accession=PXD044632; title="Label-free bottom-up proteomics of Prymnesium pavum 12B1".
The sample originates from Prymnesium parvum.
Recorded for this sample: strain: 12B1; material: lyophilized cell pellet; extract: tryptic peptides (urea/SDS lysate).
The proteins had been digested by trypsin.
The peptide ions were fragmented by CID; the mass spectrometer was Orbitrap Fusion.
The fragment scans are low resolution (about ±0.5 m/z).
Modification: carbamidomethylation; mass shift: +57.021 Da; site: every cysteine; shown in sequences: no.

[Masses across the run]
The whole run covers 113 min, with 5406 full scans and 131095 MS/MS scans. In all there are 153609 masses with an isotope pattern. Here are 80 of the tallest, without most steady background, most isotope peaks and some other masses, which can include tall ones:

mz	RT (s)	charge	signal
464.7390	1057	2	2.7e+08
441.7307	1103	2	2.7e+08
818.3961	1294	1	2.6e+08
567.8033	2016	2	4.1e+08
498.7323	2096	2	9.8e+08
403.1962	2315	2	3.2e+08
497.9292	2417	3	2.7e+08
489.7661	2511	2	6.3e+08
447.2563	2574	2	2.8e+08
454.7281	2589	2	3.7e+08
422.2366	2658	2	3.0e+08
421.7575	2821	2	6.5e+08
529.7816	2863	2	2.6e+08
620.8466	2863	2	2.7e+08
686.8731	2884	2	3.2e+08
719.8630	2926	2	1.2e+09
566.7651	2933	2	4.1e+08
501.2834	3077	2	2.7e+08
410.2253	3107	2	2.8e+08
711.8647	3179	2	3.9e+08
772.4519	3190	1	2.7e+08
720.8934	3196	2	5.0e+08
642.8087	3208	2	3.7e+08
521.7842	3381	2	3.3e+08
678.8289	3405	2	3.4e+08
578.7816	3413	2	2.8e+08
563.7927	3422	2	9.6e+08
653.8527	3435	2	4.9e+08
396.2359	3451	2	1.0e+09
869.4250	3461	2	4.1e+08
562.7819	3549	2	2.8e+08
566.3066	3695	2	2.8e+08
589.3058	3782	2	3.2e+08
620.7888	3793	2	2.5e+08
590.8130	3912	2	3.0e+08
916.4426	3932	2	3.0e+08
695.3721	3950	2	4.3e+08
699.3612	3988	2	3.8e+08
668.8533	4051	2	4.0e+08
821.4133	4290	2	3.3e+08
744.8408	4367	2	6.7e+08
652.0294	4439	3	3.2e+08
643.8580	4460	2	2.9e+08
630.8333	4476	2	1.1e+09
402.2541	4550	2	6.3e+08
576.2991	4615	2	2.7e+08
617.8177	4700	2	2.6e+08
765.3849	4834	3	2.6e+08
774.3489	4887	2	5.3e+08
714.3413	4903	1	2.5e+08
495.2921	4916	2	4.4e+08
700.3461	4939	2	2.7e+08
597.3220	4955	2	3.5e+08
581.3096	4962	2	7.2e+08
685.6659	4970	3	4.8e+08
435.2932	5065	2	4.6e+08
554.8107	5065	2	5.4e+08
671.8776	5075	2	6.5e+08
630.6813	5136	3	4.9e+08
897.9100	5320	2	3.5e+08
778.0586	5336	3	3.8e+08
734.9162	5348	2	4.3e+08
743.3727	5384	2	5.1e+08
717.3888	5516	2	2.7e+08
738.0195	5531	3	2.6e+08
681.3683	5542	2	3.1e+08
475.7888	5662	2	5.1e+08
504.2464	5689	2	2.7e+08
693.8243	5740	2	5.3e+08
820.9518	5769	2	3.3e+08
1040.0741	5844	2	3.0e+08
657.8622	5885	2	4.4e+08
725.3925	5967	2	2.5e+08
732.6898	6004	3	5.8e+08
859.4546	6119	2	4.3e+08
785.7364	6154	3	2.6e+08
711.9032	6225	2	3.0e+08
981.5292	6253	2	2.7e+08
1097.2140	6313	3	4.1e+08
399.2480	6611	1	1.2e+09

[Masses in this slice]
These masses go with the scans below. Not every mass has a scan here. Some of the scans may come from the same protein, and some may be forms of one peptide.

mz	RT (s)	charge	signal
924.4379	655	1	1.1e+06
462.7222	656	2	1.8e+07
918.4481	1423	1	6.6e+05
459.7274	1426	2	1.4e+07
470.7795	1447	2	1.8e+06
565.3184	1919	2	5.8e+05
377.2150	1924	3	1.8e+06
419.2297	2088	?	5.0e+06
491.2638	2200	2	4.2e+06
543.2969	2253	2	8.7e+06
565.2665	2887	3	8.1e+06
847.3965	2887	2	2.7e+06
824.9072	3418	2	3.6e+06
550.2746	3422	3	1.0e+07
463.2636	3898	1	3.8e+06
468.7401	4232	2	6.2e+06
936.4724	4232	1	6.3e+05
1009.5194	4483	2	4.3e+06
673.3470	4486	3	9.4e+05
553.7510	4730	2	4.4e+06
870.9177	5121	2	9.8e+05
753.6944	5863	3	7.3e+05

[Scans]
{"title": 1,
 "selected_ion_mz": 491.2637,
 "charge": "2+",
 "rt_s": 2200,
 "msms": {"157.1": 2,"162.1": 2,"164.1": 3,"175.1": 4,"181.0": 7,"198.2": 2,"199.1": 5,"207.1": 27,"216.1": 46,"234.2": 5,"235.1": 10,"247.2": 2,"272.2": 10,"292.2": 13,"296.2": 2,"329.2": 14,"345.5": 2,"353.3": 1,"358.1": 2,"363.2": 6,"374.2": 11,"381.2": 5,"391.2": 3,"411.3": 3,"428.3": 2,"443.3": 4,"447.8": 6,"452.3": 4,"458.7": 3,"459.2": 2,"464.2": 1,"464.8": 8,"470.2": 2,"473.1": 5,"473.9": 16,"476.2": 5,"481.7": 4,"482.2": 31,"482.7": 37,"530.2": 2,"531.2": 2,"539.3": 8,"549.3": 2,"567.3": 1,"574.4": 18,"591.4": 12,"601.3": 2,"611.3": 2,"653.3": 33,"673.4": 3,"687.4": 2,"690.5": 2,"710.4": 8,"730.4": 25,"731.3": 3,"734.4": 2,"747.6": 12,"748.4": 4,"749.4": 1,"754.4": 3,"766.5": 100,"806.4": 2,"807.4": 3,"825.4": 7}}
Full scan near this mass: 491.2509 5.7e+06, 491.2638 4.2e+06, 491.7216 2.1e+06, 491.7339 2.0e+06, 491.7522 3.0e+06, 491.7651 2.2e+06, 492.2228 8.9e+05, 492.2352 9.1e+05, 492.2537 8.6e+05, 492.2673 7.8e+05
Top candidate: SFGVYRPR - confident, 99%
From: Uncharacterized protein (AB1Y20_004248, A0AB34J7B9)
Ions assigned: y1 +R at 175.1, y2 +P at 272.2, y3 +R at 428.3, y4 +Y at 591.4, y5 +V at 690.5, y6 +G at 747.6, y7++ +F at 447.8, b2 +SF at 235.1, b3 +G at 292.2, b4 +V at 391.2, b6 +YR at 710.4, b7 +P at 807.4, y3-NH3 at 411.3, y4-NH3 at 574.4, y5-NH3 at 673.4, y6-NH3 at 730.4, a2 at 207.1, a4 at 363.2, y6++ or b4-NH3 at 374.2, prec-H2O++ at 482.7, y6-NH3 isotope at 731.3, y6 isotope at 748.4

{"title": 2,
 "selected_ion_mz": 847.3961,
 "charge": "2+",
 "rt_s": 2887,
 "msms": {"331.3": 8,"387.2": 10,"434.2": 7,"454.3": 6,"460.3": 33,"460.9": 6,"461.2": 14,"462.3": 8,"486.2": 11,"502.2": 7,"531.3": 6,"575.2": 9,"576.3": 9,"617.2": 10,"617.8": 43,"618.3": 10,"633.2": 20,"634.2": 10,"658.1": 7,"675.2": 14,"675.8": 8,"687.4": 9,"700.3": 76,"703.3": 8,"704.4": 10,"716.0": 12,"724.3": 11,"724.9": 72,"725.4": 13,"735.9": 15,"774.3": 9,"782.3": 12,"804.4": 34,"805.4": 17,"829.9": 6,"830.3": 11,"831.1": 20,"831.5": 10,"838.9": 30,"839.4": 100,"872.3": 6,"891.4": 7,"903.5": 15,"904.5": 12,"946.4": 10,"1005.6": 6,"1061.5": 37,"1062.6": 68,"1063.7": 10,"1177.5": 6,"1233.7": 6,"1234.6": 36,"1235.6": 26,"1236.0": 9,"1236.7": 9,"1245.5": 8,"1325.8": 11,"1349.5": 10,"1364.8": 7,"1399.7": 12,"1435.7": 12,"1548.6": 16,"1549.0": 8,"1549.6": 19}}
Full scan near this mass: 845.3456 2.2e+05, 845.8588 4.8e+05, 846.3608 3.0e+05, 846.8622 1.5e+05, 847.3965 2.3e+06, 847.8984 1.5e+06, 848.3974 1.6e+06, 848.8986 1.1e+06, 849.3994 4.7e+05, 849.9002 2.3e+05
Top candidate: MDVDGDGTVTKDEAIK - confident, 99%
From: EF-hand domain-containing protein (AB1Y20_017600, A0AB34JNV8)
Ions assigned: y3 +AIK at 331.3, y4 +E at 460.3, y5 +D at 575.2, y6 +K at 703.3, y7 +T at 804.4, y8 +V at 903.5, y10 +GT at 1061.5, y10++ at 531.3, y12 +GD at 1233.7, y14++ +VD at 724.9, b4 at 461.2, b6 +GD at 633.2, b12 at 1234.6, b9-H2O at 872.3, b6 isotope at 634.2, y7 isotope at 805.4, b12 isotope at 1235.6

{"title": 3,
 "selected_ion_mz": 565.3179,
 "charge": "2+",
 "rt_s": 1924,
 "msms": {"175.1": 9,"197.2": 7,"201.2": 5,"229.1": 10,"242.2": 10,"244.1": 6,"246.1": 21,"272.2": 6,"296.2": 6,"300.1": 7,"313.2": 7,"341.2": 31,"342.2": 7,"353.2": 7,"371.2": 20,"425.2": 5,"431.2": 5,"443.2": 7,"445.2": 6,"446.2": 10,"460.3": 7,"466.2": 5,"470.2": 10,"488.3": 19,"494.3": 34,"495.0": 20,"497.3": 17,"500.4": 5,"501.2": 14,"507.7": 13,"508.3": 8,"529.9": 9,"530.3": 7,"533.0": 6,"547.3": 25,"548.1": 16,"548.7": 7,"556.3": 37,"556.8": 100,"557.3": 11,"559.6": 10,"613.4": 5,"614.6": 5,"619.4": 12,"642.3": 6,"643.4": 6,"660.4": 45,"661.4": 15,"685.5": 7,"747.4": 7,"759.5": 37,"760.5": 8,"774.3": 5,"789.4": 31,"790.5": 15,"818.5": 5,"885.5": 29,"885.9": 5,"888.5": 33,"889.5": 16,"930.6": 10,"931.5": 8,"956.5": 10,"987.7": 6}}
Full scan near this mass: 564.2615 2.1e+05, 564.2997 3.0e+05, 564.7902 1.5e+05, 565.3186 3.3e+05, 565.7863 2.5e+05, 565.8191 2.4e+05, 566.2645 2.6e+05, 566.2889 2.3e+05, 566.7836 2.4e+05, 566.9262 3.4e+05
Top candidate: AAVEVYRPPK - confident, 99%
From: SHOCT domain-containing protein (AB1Y20_003696, A0AB34J5J0)
Ions assigned: y2 +PK at 244.1, y3 +P at 341.2, y4 +R at 497.3, y5 +Y at 660.4, y6 +V at 759.5, y7 +E at 888.5, y8 +V at 987.7, y8++ at 494.3, y9++ +A at 529.9, b3 +AAV at 242.2, b4 +E at 371.2, b5 +V at 470.2, b7 +YR at 789.4, y5-NH3 at 643.4, b4-H2O at 353.2, prec-H2O++ at 556.8, y5 isotope at 661.4, y6 isotope at 760.5, b7 isotope at 790.5, y7 isotope at 889.5

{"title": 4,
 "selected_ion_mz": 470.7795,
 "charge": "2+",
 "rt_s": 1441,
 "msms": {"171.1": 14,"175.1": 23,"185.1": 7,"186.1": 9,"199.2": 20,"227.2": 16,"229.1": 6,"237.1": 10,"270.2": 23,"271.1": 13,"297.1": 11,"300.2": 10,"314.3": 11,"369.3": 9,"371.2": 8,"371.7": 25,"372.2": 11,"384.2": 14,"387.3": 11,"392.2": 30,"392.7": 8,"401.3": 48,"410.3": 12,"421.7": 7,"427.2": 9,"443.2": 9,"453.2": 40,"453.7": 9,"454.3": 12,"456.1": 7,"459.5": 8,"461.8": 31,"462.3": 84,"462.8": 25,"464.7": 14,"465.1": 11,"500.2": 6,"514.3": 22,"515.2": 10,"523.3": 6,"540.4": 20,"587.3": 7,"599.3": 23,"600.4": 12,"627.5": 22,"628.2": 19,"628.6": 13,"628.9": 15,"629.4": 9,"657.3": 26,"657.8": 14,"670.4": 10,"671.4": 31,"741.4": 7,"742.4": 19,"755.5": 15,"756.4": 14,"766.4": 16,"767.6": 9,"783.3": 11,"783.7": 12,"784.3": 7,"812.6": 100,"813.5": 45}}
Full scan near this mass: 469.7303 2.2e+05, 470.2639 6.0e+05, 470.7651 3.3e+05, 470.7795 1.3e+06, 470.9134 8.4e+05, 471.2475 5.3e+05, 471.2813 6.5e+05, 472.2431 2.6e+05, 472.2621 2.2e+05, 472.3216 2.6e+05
Top candidate: KGGALLPER - confident, 99%
From: Aminopeptidase N (AB1Y20_007280, A0AB34IX24)
Ions assigned: y1 +R at 175.1, y3 +PE at 401.3, y4 +L at 514.3, y5 +L at 627.5, y7 +GA at 755.5, y8 +G at 812.6, b2 +KG at 186.1, b4 +GA at 314.3, b5 +L at 427.2, b6 +L at 540.4, y3-NH3 at 384.2, b5-NH3 at 410.3, b6-NH3 at 523.3, prec-H2O++ at 461.8, y4 isotope at 515.2, y8 isotope at 813.5

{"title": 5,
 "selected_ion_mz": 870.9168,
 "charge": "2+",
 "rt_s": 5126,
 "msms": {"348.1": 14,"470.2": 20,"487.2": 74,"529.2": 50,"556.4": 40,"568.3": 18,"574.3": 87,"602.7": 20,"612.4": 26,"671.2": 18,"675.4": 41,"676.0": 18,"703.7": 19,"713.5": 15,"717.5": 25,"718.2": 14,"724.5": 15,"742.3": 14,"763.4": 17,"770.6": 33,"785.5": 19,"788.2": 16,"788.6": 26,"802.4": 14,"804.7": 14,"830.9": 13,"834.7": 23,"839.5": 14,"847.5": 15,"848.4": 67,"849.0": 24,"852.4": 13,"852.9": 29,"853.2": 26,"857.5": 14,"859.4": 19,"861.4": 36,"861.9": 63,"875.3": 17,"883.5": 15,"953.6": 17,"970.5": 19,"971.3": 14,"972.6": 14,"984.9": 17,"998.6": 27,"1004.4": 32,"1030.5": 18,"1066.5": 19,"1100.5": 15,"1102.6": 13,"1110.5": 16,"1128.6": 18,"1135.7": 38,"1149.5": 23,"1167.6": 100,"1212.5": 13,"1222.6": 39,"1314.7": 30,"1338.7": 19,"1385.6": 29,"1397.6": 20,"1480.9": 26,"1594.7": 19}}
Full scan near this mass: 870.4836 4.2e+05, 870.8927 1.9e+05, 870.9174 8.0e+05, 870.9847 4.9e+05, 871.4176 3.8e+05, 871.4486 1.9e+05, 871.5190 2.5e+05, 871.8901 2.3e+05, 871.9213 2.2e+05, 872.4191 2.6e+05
Top candidate: ELLAM(ox)YESLTSPNEK - confident, 99%
From: Aminopeptidase N (AB1Y20_007280, A0AB34IX24)
Ions assigned: y4 at 487.2, y6 +TS at 675.4, y7 +L at 788.6, y8 +S at 875.3, y9 +E at 1004.4, y10 +Y at 1167.6, y11 +M(ox) at 1314.7, y12 +A at 1385.6, b8 at 953.6, b9 +L at 1066.5, b14 at 1594.7, y4-NH3 at 470.2, b5-H2O at 556.4, b7-H2O at 848.4, y5 or b5 at 574.3, b10-H2O or y10-H2O at 1149.5, prec-H2O++ at 861.9

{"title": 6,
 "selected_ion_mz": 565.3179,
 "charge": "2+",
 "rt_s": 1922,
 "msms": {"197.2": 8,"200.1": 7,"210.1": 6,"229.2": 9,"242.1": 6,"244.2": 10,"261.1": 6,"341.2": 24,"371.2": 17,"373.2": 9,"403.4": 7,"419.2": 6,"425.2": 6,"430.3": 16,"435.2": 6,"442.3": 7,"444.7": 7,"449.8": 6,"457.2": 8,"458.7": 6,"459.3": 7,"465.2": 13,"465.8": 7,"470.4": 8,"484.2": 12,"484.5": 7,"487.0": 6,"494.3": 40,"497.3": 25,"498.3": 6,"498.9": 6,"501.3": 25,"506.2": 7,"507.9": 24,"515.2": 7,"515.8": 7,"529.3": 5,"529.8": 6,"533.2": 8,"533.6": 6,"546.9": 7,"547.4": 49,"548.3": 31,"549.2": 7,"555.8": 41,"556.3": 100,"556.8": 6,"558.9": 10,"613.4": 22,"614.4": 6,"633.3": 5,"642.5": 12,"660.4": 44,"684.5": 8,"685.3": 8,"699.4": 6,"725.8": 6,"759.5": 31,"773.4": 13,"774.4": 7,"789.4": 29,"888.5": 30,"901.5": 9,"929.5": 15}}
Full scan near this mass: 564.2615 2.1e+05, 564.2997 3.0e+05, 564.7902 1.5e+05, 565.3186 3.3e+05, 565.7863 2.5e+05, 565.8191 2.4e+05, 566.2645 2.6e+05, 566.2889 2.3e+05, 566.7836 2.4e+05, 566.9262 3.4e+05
Same precursor as scan 3 and at about the same time. The peaks in common include that scan's b7, y2, y3, y4, y5, y6, y7 and y8++.
Top candidate: AAVEVYRPPK - confident, 99%
From: SHOCT domain-containing protein (AB1Y20_003696, A0AB34J5J0)
Ions assigned: y2 +PK at 244.2, y3 +P at 341.2, y4 +R at 497.3, y5 +Y at 660.4, y6 +V at 759.5, y7 +E at 888.5, y8++ +V at 494.3, b3 +AAV at 242.1, b4 +E at 371.2, b6 +VY at 633.3, b7 +R at 789.4, a5 at 442.3, prec-H2O++ at 556.3, y4 isotope at 498.3

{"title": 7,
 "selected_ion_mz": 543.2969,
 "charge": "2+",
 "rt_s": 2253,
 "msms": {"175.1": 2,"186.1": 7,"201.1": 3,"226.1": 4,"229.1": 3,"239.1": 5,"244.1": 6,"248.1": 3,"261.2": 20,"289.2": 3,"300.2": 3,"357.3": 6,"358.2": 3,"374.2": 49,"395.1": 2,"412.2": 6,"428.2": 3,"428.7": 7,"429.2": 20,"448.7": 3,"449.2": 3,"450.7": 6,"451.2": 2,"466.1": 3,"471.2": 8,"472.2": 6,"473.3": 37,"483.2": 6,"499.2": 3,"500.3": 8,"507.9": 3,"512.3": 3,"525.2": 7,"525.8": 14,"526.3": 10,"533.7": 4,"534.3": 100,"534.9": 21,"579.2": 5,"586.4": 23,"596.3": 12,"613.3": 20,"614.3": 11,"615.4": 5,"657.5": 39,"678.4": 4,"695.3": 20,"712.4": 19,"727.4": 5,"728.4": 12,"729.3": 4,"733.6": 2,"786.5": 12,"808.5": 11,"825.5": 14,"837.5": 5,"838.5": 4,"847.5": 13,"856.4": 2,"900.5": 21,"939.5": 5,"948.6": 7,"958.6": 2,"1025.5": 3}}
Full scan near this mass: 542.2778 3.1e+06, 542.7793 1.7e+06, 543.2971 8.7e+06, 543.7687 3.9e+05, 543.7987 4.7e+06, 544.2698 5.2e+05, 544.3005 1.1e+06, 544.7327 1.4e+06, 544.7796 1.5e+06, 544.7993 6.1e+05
Top candidate: ANNEALVINK - confident, 99%
From: Aminopeptidase N (AB1Y20_007280, A0AB34IX24)
Ions assigned: y2 +NK at 261.2, y3 +I at 374.2, y4 +V at 473.3, y5 +L at 586.4, y6 +A at 657.5, y7 +E at 786.5, y8 +N at 900.5, y9++ +N at 507.9, b2 +AN at 186.1, b3 +N at 300.2, b4 +E at 429.2, b5 +A at 500.3, b6 +L at 613.3, b7 +V at 712.4, b8 +I at 825.5, b9 +N at 939.5, y2-NH3 at 244.1, y3-NH3 at 357.3, b4-NH3 at 412.2, b5-NH3 at 483.2, b6-NH3 at 596.3, b7-NH3 at 695.3, b8-NH3 at 808.5, prec-H2O++ at 534.3

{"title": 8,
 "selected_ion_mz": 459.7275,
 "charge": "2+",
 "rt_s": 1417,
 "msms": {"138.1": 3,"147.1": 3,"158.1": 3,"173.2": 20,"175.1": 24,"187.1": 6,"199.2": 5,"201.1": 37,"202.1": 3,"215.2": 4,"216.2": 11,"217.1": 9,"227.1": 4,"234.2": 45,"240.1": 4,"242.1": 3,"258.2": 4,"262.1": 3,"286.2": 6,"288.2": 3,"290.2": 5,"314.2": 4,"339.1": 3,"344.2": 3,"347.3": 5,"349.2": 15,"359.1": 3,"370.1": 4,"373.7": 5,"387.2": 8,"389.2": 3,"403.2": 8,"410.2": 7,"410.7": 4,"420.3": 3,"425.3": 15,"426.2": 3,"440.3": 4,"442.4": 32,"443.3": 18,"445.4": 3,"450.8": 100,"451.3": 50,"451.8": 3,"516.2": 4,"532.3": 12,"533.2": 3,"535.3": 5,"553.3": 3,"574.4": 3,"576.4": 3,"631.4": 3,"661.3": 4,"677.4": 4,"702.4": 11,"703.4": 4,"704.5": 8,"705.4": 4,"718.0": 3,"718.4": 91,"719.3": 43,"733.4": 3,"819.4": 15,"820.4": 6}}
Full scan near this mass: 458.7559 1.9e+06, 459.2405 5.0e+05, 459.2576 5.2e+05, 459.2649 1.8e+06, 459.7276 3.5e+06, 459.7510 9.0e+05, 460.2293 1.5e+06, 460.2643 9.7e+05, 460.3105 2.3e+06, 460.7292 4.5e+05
Top candidate: VTGEELDR - confident, 99%
From: EF-hand domain-containing protein (AB1Y20_017600, A0AB34JNV8)
Ions assigned: y1 +R at 175.1, y2 +D at 290.2, y3 +L at 403.2, y4 +E at 532.3, y5 +E at 661.3, y6 +G at 718.4, y7 +T at 819.4, b2 +VT at 201.1, b3 +G at 258.2, b4 +E at 387.2, b5 +E at 516.2, y1-NH3 at 158.1, b3-H2O at 240.1, a2 at 173.2, prec-H2O++ at 450.8, y4 isotope at 533.2, y6 isotope at 719.3, y7 isotope at 820.4

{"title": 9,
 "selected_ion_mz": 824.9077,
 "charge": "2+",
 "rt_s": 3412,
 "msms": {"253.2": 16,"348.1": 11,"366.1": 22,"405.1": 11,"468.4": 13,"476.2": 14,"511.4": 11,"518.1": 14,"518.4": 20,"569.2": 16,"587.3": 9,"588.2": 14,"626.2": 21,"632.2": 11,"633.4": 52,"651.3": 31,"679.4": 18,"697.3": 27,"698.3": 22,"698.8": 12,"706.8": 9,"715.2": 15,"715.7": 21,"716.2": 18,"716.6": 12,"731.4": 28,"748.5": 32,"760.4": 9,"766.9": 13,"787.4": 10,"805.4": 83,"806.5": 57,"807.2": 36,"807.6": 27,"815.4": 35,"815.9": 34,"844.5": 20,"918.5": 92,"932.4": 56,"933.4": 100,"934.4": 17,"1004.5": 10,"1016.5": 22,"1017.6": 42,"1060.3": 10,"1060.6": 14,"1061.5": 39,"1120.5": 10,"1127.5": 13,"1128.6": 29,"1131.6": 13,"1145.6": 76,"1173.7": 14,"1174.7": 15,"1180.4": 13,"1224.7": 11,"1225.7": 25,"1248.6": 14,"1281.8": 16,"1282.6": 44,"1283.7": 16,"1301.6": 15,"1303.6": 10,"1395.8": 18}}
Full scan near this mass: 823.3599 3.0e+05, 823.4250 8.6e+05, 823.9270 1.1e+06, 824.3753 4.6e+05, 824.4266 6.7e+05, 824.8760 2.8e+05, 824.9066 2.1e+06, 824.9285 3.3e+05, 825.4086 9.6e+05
Top candidate: FAEGVQVLGDDGDKAK - confident, 99%
From: EF-hand domain-containing protein (AB1Y20_017600, A0AB34JNV8)
Ions assigned: y5 at 518.4, y6 +D at 633.4, y7 +D at 748.5, y8 +G at 805.4, y9 +L at 918.5, y10 +V at 1017.6, y11 +Q at 1145.6, y13 +GV at 1301.6, y13++ at 651.3, b3 +FAE at 348.1, b4 +G at 405.1, b6 +VQ at 632.2, b7 +V at 731.4, b8 +L at 844.5, b10 +GD at 1016.5, b11 +D at 1131.6, b13 +GD at 1303.6, y8-H2O at 787.4, y11-NH3 at 1128.6, prec-H2O++ at 815.9

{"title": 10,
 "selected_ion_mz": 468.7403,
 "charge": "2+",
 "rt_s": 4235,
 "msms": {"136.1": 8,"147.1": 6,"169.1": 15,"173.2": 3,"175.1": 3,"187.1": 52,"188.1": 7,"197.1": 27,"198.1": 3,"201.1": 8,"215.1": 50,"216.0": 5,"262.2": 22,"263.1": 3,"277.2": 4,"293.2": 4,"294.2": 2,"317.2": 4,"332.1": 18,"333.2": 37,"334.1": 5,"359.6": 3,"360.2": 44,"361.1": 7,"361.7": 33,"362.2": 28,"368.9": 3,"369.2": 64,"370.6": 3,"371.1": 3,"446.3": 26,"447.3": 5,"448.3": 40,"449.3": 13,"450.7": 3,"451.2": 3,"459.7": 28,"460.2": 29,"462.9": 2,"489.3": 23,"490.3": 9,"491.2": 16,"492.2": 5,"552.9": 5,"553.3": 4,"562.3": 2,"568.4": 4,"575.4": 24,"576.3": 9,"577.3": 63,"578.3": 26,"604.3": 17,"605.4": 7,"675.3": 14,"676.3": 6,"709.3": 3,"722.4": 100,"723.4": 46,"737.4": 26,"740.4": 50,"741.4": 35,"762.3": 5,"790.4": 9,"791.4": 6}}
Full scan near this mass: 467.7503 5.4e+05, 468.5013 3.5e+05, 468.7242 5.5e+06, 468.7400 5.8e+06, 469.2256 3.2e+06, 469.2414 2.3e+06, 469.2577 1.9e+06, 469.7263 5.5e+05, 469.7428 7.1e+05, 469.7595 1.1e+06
Top candidate: DVFEIASR - confident, 99%
From: Aminopeptidase N (AB1Y20_007280, A0AB34IX24)
Ions assigned: y1 +R at 175.1, y2 +S at 262.2, y3 +A at 333.2, y4 +I at 446.3, y5 +E at 575.4, y6 +F at 722.4, y6++ at 361.7, b2 +DV at 215.1, b3 +F at 362.2, b4 +E at 491.2, b5 +I at 604.3, b6 +A at 675.3, b7 +S at 762.3, b2-H2O at 197.1, a2 at 187.1, prec-H2O++ at 459.7, y4 isotope at 447.3, b4 isotope at 492.2, y5 isotope at 576.3, b5 isotope at 605.4, b6 isotope at 676.3, y6 isotope at 723.4

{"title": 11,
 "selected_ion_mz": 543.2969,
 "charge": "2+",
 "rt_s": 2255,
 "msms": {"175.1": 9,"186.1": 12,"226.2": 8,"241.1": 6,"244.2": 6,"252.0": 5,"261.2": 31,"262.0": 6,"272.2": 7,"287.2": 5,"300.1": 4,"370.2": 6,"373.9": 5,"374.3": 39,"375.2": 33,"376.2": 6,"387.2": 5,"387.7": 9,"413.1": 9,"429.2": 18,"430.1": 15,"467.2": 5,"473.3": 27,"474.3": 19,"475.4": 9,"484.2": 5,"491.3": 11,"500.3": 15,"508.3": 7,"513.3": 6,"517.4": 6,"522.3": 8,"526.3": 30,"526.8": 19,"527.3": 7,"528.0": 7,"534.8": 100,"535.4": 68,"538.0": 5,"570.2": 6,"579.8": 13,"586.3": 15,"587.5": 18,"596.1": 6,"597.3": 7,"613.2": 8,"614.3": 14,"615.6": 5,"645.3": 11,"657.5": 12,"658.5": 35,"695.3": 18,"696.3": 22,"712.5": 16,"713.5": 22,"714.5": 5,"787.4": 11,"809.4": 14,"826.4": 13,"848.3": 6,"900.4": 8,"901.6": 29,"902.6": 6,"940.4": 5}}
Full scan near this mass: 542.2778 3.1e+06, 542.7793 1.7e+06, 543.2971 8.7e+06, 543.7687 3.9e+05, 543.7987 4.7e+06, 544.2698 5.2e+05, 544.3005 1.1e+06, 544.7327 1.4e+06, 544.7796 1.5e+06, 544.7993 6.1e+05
Same precursor as scan 7 and at about the same time. Recurring here: scan 7's b5, b6, b7, y2, y3, y4, y5 and y6.
Top candidate: ANNEALVINK - confident, 99%
From: Aminopeptidase N (AB1Y20_007280, A0AB34IX24)
Ions assigned: y2 +NK at 261.2, y3 +I at 374.3, y4 +V at 473.3, y5 +L at 586.3, y6 +A at 657.5, b2 +AN at 186.1, b3 +N at 300.1, b4 +E at 429.2, b5 +A at 500.3, b6 +L at 613.2, b7 +V at 712.5, y2-NH3 at 244.2, b7-NH3 at 695.3, a3 at 272.2

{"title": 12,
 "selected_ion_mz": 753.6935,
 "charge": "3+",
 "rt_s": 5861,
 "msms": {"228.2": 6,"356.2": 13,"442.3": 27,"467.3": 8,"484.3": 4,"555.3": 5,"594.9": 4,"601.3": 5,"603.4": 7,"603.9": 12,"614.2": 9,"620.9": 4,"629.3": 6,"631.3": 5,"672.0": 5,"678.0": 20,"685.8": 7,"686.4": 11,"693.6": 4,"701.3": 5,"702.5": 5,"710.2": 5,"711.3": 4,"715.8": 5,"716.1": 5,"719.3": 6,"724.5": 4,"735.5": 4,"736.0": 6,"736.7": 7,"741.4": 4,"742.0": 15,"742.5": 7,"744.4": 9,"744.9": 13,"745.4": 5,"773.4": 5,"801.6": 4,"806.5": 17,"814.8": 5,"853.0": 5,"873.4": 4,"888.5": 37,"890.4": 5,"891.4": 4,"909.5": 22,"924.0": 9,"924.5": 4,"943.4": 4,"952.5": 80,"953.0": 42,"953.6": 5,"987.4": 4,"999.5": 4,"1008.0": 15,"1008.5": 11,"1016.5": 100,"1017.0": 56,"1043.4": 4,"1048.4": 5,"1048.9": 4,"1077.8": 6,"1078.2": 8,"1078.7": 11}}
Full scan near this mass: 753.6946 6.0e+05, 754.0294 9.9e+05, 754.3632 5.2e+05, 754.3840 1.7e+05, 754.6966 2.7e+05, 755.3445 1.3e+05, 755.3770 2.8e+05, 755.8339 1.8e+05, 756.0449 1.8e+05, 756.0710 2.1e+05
Top candidate: NLQGAFEEGFMTKPEYELR - confident, 99%
From: SHOCT domain-containing protein (AB1Y20_003696, A0AB34J5J0)
Ions assigned: y6 at 806.5, y11++ at 685.8, y14++ +FEE at 888.5, y15++ +A at 924.0, y16++ +G at 952.5, y17++ +Q at 1016.5, b2 +NL at 228.2, b3 +Q at 356.2, b5 +GA at 484.3, b6 +F at 631.3, b5-NH3 at 467.3, b6-NH3 at 614.2, b11-H2O++ at 603.9

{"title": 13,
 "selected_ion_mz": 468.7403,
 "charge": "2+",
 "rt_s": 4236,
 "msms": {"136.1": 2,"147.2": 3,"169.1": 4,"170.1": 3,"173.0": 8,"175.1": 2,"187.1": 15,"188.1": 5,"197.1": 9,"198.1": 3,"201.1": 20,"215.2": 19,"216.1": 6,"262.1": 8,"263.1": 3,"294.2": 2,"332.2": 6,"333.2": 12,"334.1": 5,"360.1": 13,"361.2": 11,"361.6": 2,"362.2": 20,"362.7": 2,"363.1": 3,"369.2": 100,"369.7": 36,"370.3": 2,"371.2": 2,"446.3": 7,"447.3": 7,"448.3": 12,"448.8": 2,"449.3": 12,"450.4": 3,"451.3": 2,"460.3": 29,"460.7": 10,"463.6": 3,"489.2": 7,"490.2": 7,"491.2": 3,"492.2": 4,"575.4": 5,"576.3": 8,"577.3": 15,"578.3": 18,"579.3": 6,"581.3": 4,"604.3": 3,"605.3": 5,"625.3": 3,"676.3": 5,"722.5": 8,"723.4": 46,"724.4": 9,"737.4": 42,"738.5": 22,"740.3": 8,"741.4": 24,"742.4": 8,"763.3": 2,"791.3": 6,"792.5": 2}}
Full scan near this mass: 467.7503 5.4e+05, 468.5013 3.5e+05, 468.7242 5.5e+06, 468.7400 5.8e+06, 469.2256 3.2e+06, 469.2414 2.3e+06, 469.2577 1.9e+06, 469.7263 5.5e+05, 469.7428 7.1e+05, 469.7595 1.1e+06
Same precursor as scan 10 and at about the same time. The peaks in common include that scan's b3, b5, y1, y2, y3, y4, y5 and y6.
Top candidate: DVFEIASR - confident, 99%
From: Aminopeptidase N (AB1Y20_007280, A0AB34IX24)
Ions assigned: y1 +R at 175.1, y2 +S at 262.1, y3 +A at 333.2, y4 +I at 446.3, y5 +E at 575.4, y6 +F at 722.5, b2 +DV at 215.2, b3 +F at 362.2, b5 +EI at 604.3, b2-H2O at 197.1, a2 at 187.1

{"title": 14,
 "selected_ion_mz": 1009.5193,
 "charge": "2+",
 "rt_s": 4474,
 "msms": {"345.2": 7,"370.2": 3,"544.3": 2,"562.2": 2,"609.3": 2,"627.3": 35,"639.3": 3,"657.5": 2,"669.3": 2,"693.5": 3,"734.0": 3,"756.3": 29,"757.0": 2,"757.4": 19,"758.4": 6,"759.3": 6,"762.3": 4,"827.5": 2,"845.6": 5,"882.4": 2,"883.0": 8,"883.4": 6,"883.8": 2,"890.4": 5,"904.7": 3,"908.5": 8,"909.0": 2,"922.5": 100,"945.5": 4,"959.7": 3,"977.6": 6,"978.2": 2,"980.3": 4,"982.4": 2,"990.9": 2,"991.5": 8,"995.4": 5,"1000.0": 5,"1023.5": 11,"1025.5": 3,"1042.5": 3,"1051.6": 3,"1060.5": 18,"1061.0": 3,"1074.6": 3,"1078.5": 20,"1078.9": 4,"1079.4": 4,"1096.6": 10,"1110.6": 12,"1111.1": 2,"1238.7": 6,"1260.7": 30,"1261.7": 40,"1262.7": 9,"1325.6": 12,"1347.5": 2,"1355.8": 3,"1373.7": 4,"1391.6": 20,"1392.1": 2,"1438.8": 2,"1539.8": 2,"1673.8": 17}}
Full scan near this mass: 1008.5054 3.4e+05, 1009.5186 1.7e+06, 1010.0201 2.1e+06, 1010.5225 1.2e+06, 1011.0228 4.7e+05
Top candidate: TYTLTLSQSTPPTPGQPTK - confident, 99%
From: Aminopeptidase N (AB1Y20_007280, A0AB34IX24)
Ions assigned: y3 +PTK at 345.2, y6 +PGQ at 627.3, y9 +PPT at 922.5, y10 +T at 1023.5, y11 +S at 1110.6, y12 +Q at 1238.7, y13 +S at 1325.6, y14 +L at 1438.8, y15 +T at 1539.8, b6 at 693.5, b8 +SQ at 908.5, b9 +S at 995.4, b10 +T at 1096.6, b13 +PPT at 1391.6, b16 +PGQ at 1673.8, y6-H2O at 609.3, b5-H2O at 562.2, b7-H2O at 762.3, b8-H2O at 890.4, b9-H2O at 977.6, b10-H2O at 1078.5, b13-H2O at 1373.7

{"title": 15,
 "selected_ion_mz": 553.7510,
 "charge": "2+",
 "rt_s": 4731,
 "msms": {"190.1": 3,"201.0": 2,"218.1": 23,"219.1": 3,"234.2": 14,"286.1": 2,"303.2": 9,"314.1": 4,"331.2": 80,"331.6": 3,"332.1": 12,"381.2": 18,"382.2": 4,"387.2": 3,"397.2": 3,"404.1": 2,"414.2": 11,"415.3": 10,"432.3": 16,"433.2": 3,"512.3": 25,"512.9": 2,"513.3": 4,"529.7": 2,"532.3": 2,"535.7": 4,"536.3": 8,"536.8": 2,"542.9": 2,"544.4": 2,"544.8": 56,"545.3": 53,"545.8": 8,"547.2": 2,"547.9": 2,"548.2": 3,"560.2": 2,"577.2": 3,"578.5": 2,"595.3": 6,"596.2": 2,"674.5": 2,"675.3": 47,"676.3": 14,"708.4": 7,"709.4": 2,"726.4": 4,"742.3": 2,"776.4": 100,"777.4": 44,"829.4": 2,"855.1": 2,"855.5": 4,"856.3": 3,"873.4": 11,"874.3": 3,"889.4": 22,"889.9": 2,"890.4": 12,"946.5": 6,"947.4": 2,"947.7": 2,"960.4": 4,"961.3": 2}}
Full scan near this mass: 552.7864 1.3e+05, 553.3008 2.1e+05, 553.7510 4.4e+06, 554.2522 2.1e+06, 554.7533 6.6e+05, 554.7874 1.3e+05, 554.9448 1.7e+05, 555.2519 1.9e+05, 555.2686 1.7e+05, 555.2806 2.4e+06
Top candidate: CGLTYMFSK - confident, 99%
From: Ubiquitin-like domain-containing protein (AB1Y20_016186, A0AB34IEJ0)
Ions assigned: y2 +SK at 234.2, y3 +F at 381.2, y4 +M at 512.3, y5 +Y at 675.3, y6 +T at 776.4, y7 +L at 889.4, y8 +G at 946.5, b2 +CG at 218.1, b3 +L at 331.2, b4 +T at 432.3, b5 +Y at 595.3, b6 +M at 726.4, b7 +F at 873.4, b8 +S at 960.4, b3-NH3 at 314.1, b4-H2O at 414.2, b5-H2O at 577.2, b6-H2O at 708.4, b7-H2O at 855.5, a2 at 190.1, a3 at 303.2, prec-H2O++ at 544.8, y3 isotope at 382.2, b4 isotope at 433.2, b5 isotope at 596.2, y5 isotope at 676.3, b6-H2O isotope at 709.4, y6 isotope at 777.4, b7 isotope at 874.3, y8 isotope at 947.4, b8 isotope at 961.3

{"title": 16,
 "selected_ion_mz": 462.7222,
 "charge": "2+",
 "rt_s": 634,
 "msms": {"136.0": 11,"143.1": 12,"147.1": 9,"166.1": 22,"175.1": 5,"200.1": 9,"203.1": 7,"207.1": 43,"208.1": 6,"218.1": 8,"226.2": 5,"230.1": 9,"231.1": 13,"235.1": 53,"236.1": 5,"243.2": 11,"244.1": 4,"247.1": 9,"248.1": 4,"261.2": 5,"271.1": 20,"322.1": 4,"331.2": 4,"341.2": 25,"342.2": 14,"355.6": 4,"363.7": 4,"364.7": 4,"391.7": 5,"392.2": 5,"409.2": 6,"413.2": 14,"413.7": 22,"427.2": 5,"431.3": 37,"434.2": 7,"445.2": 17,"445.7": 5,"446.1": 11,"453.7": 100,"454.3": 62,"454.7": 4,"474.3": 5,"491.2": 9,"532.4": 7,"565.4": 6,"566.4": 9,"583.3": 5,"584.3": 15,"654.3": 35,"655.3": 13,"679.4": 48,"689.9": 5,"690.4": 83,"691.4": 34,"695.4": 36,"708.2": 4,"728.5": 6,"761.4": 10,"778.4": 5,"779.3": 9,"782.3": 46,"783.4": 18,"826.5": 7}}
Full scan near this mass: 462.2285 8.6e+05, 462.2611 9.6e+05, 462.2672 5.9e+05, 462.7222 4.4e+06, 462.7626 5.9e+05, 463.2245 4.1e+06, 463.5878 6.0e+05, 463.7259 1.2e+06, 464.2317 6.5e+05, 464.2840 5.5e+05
Top candidate: AAGAYDGATK - confident, 99%
From: Aminopeptidase N (AB1Y20_007280, A0AB34IX24)
Ions assigned: y1 +K at 147.1, y5 at 491.2, y6 +Y at 654.3, y8 +GA at 782.3, y8++ at 391.7, y9++ +A at 427.2, b2 +AA at 143.1, b3 +G at 200.1, b4 +A at 271.1, b5 +Y at 434.2, b9 at 778.4, y2-H2O at 230.1, y2-NH3 at 231.1, y5-NH3 at 474.3, y7-NH3 at 708.2, a4 at 243.2, prec-H2O++ at 453.7, imm. Y at 136.0, y6 isotope at 655.3, y8 isotope at 783.4

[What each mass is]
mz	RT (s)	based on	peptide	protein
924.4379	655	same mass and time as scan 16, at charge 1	AAGAYDGATK	Aminopeptidase N (A0AB34IX24)
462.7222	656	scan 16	AAGAYDGATK	Aminopeptidase N (A0AB34IX24)
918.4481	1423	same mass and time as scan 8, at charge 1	VTGEELDR	EF-hand domain-containing protein (A0AB34JNV8)
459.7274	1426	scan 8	VTGEELDR	EF-hand domain-containing protein (A0AB34JNV8)
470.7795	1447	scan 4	KGGALLPER	Aminopeptidase N (A0AB34IX24)
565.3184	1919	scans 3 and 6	AAVEVYRPPK	SHOCT domain-containing protein (A0AB34J5J0)
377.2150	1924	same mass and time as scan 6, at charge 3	AAVEVYRPPK	SHOCT domain-containing protein (A0AB34J5J0)
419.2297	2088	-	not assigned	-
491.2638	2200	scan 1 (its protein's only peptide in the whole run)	SFGVYRPR	Uncharacterized protein (A0AB34J7B9) (rests on one peptide)
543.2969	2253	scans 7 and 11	ANNEALVINK	Aminopeptidase N (A0AB34IX24)
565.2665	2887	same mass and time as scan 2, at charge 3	MDVDGDGTVTKDEAIK	EF-hand domain-containing protein (A0AB34JNV8)
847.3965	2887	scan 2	MDVDGDGTVTKDEAIK	EF-hand domain-containing protein (A0AB34JNV8)
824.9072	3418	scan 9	FAEGVQVLGDDGDKAK	EF-hand domain-containing protein (A0AB34JNV8)
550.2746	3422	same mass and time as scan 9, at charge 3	FAEGVQVLGDDGDKAK	EF-hand domain-containing protein (A0AB34JNV8)
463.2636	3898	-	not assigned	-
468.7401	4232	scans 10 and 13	DVFEIASR	Aminopeptidase N (A0AB34IX24)
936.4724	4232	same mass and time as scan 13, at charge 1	DVFEIASR	Aminopeptidase N (A0AB34IX24)
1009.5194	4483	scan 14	TYTLTLSQSTPPTPGQPTK	Aminopeptidase N (A0AB34IX24)
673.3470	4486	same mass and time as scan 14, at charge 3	TYTLTLSQSTPPTPGQPTK	Aminopeptidase N (A0AB34IX24)
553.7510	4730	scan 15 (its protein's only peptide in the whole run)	CGLTYMFSK	Ubiquitin-like domain-containing protein (A0AB34IEJ0) (rests on one peptide)
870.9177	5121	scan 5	ELLAM(ox)YESLTSPNEK	Aminopeptidase N (A0AB34IX24)
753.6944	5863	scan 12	NLQGAFEEGFMTKPEYELR	SHOCT domain-containing protein (A0AB34J5J0)

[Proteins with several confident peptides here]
- Scans 2, 8 and 9: 3 peptides of EF-hand domain-containing protein (AB1Y20_017600, A0AB34JNV8). These scans cover residues 106-129 and 154-169 of its 239 residues.
- Scans 3, 6 and 12: 2 peptides of SHOCT domain-containing protein (AB1Y20_003696, A0AB34J5J0). These scans cover residues 11-29 and 122-131 of its 160 residues.
- Scans 4, 5, 7, 10, 11, 13, 14 and 16: 6 peptides of Aminopeptidase N (AB1Y20_007280, A0AB34IX24). These scans cover residues 485-513, 528-536, 687-701, 775-784 and 896-903 of its 907 residues.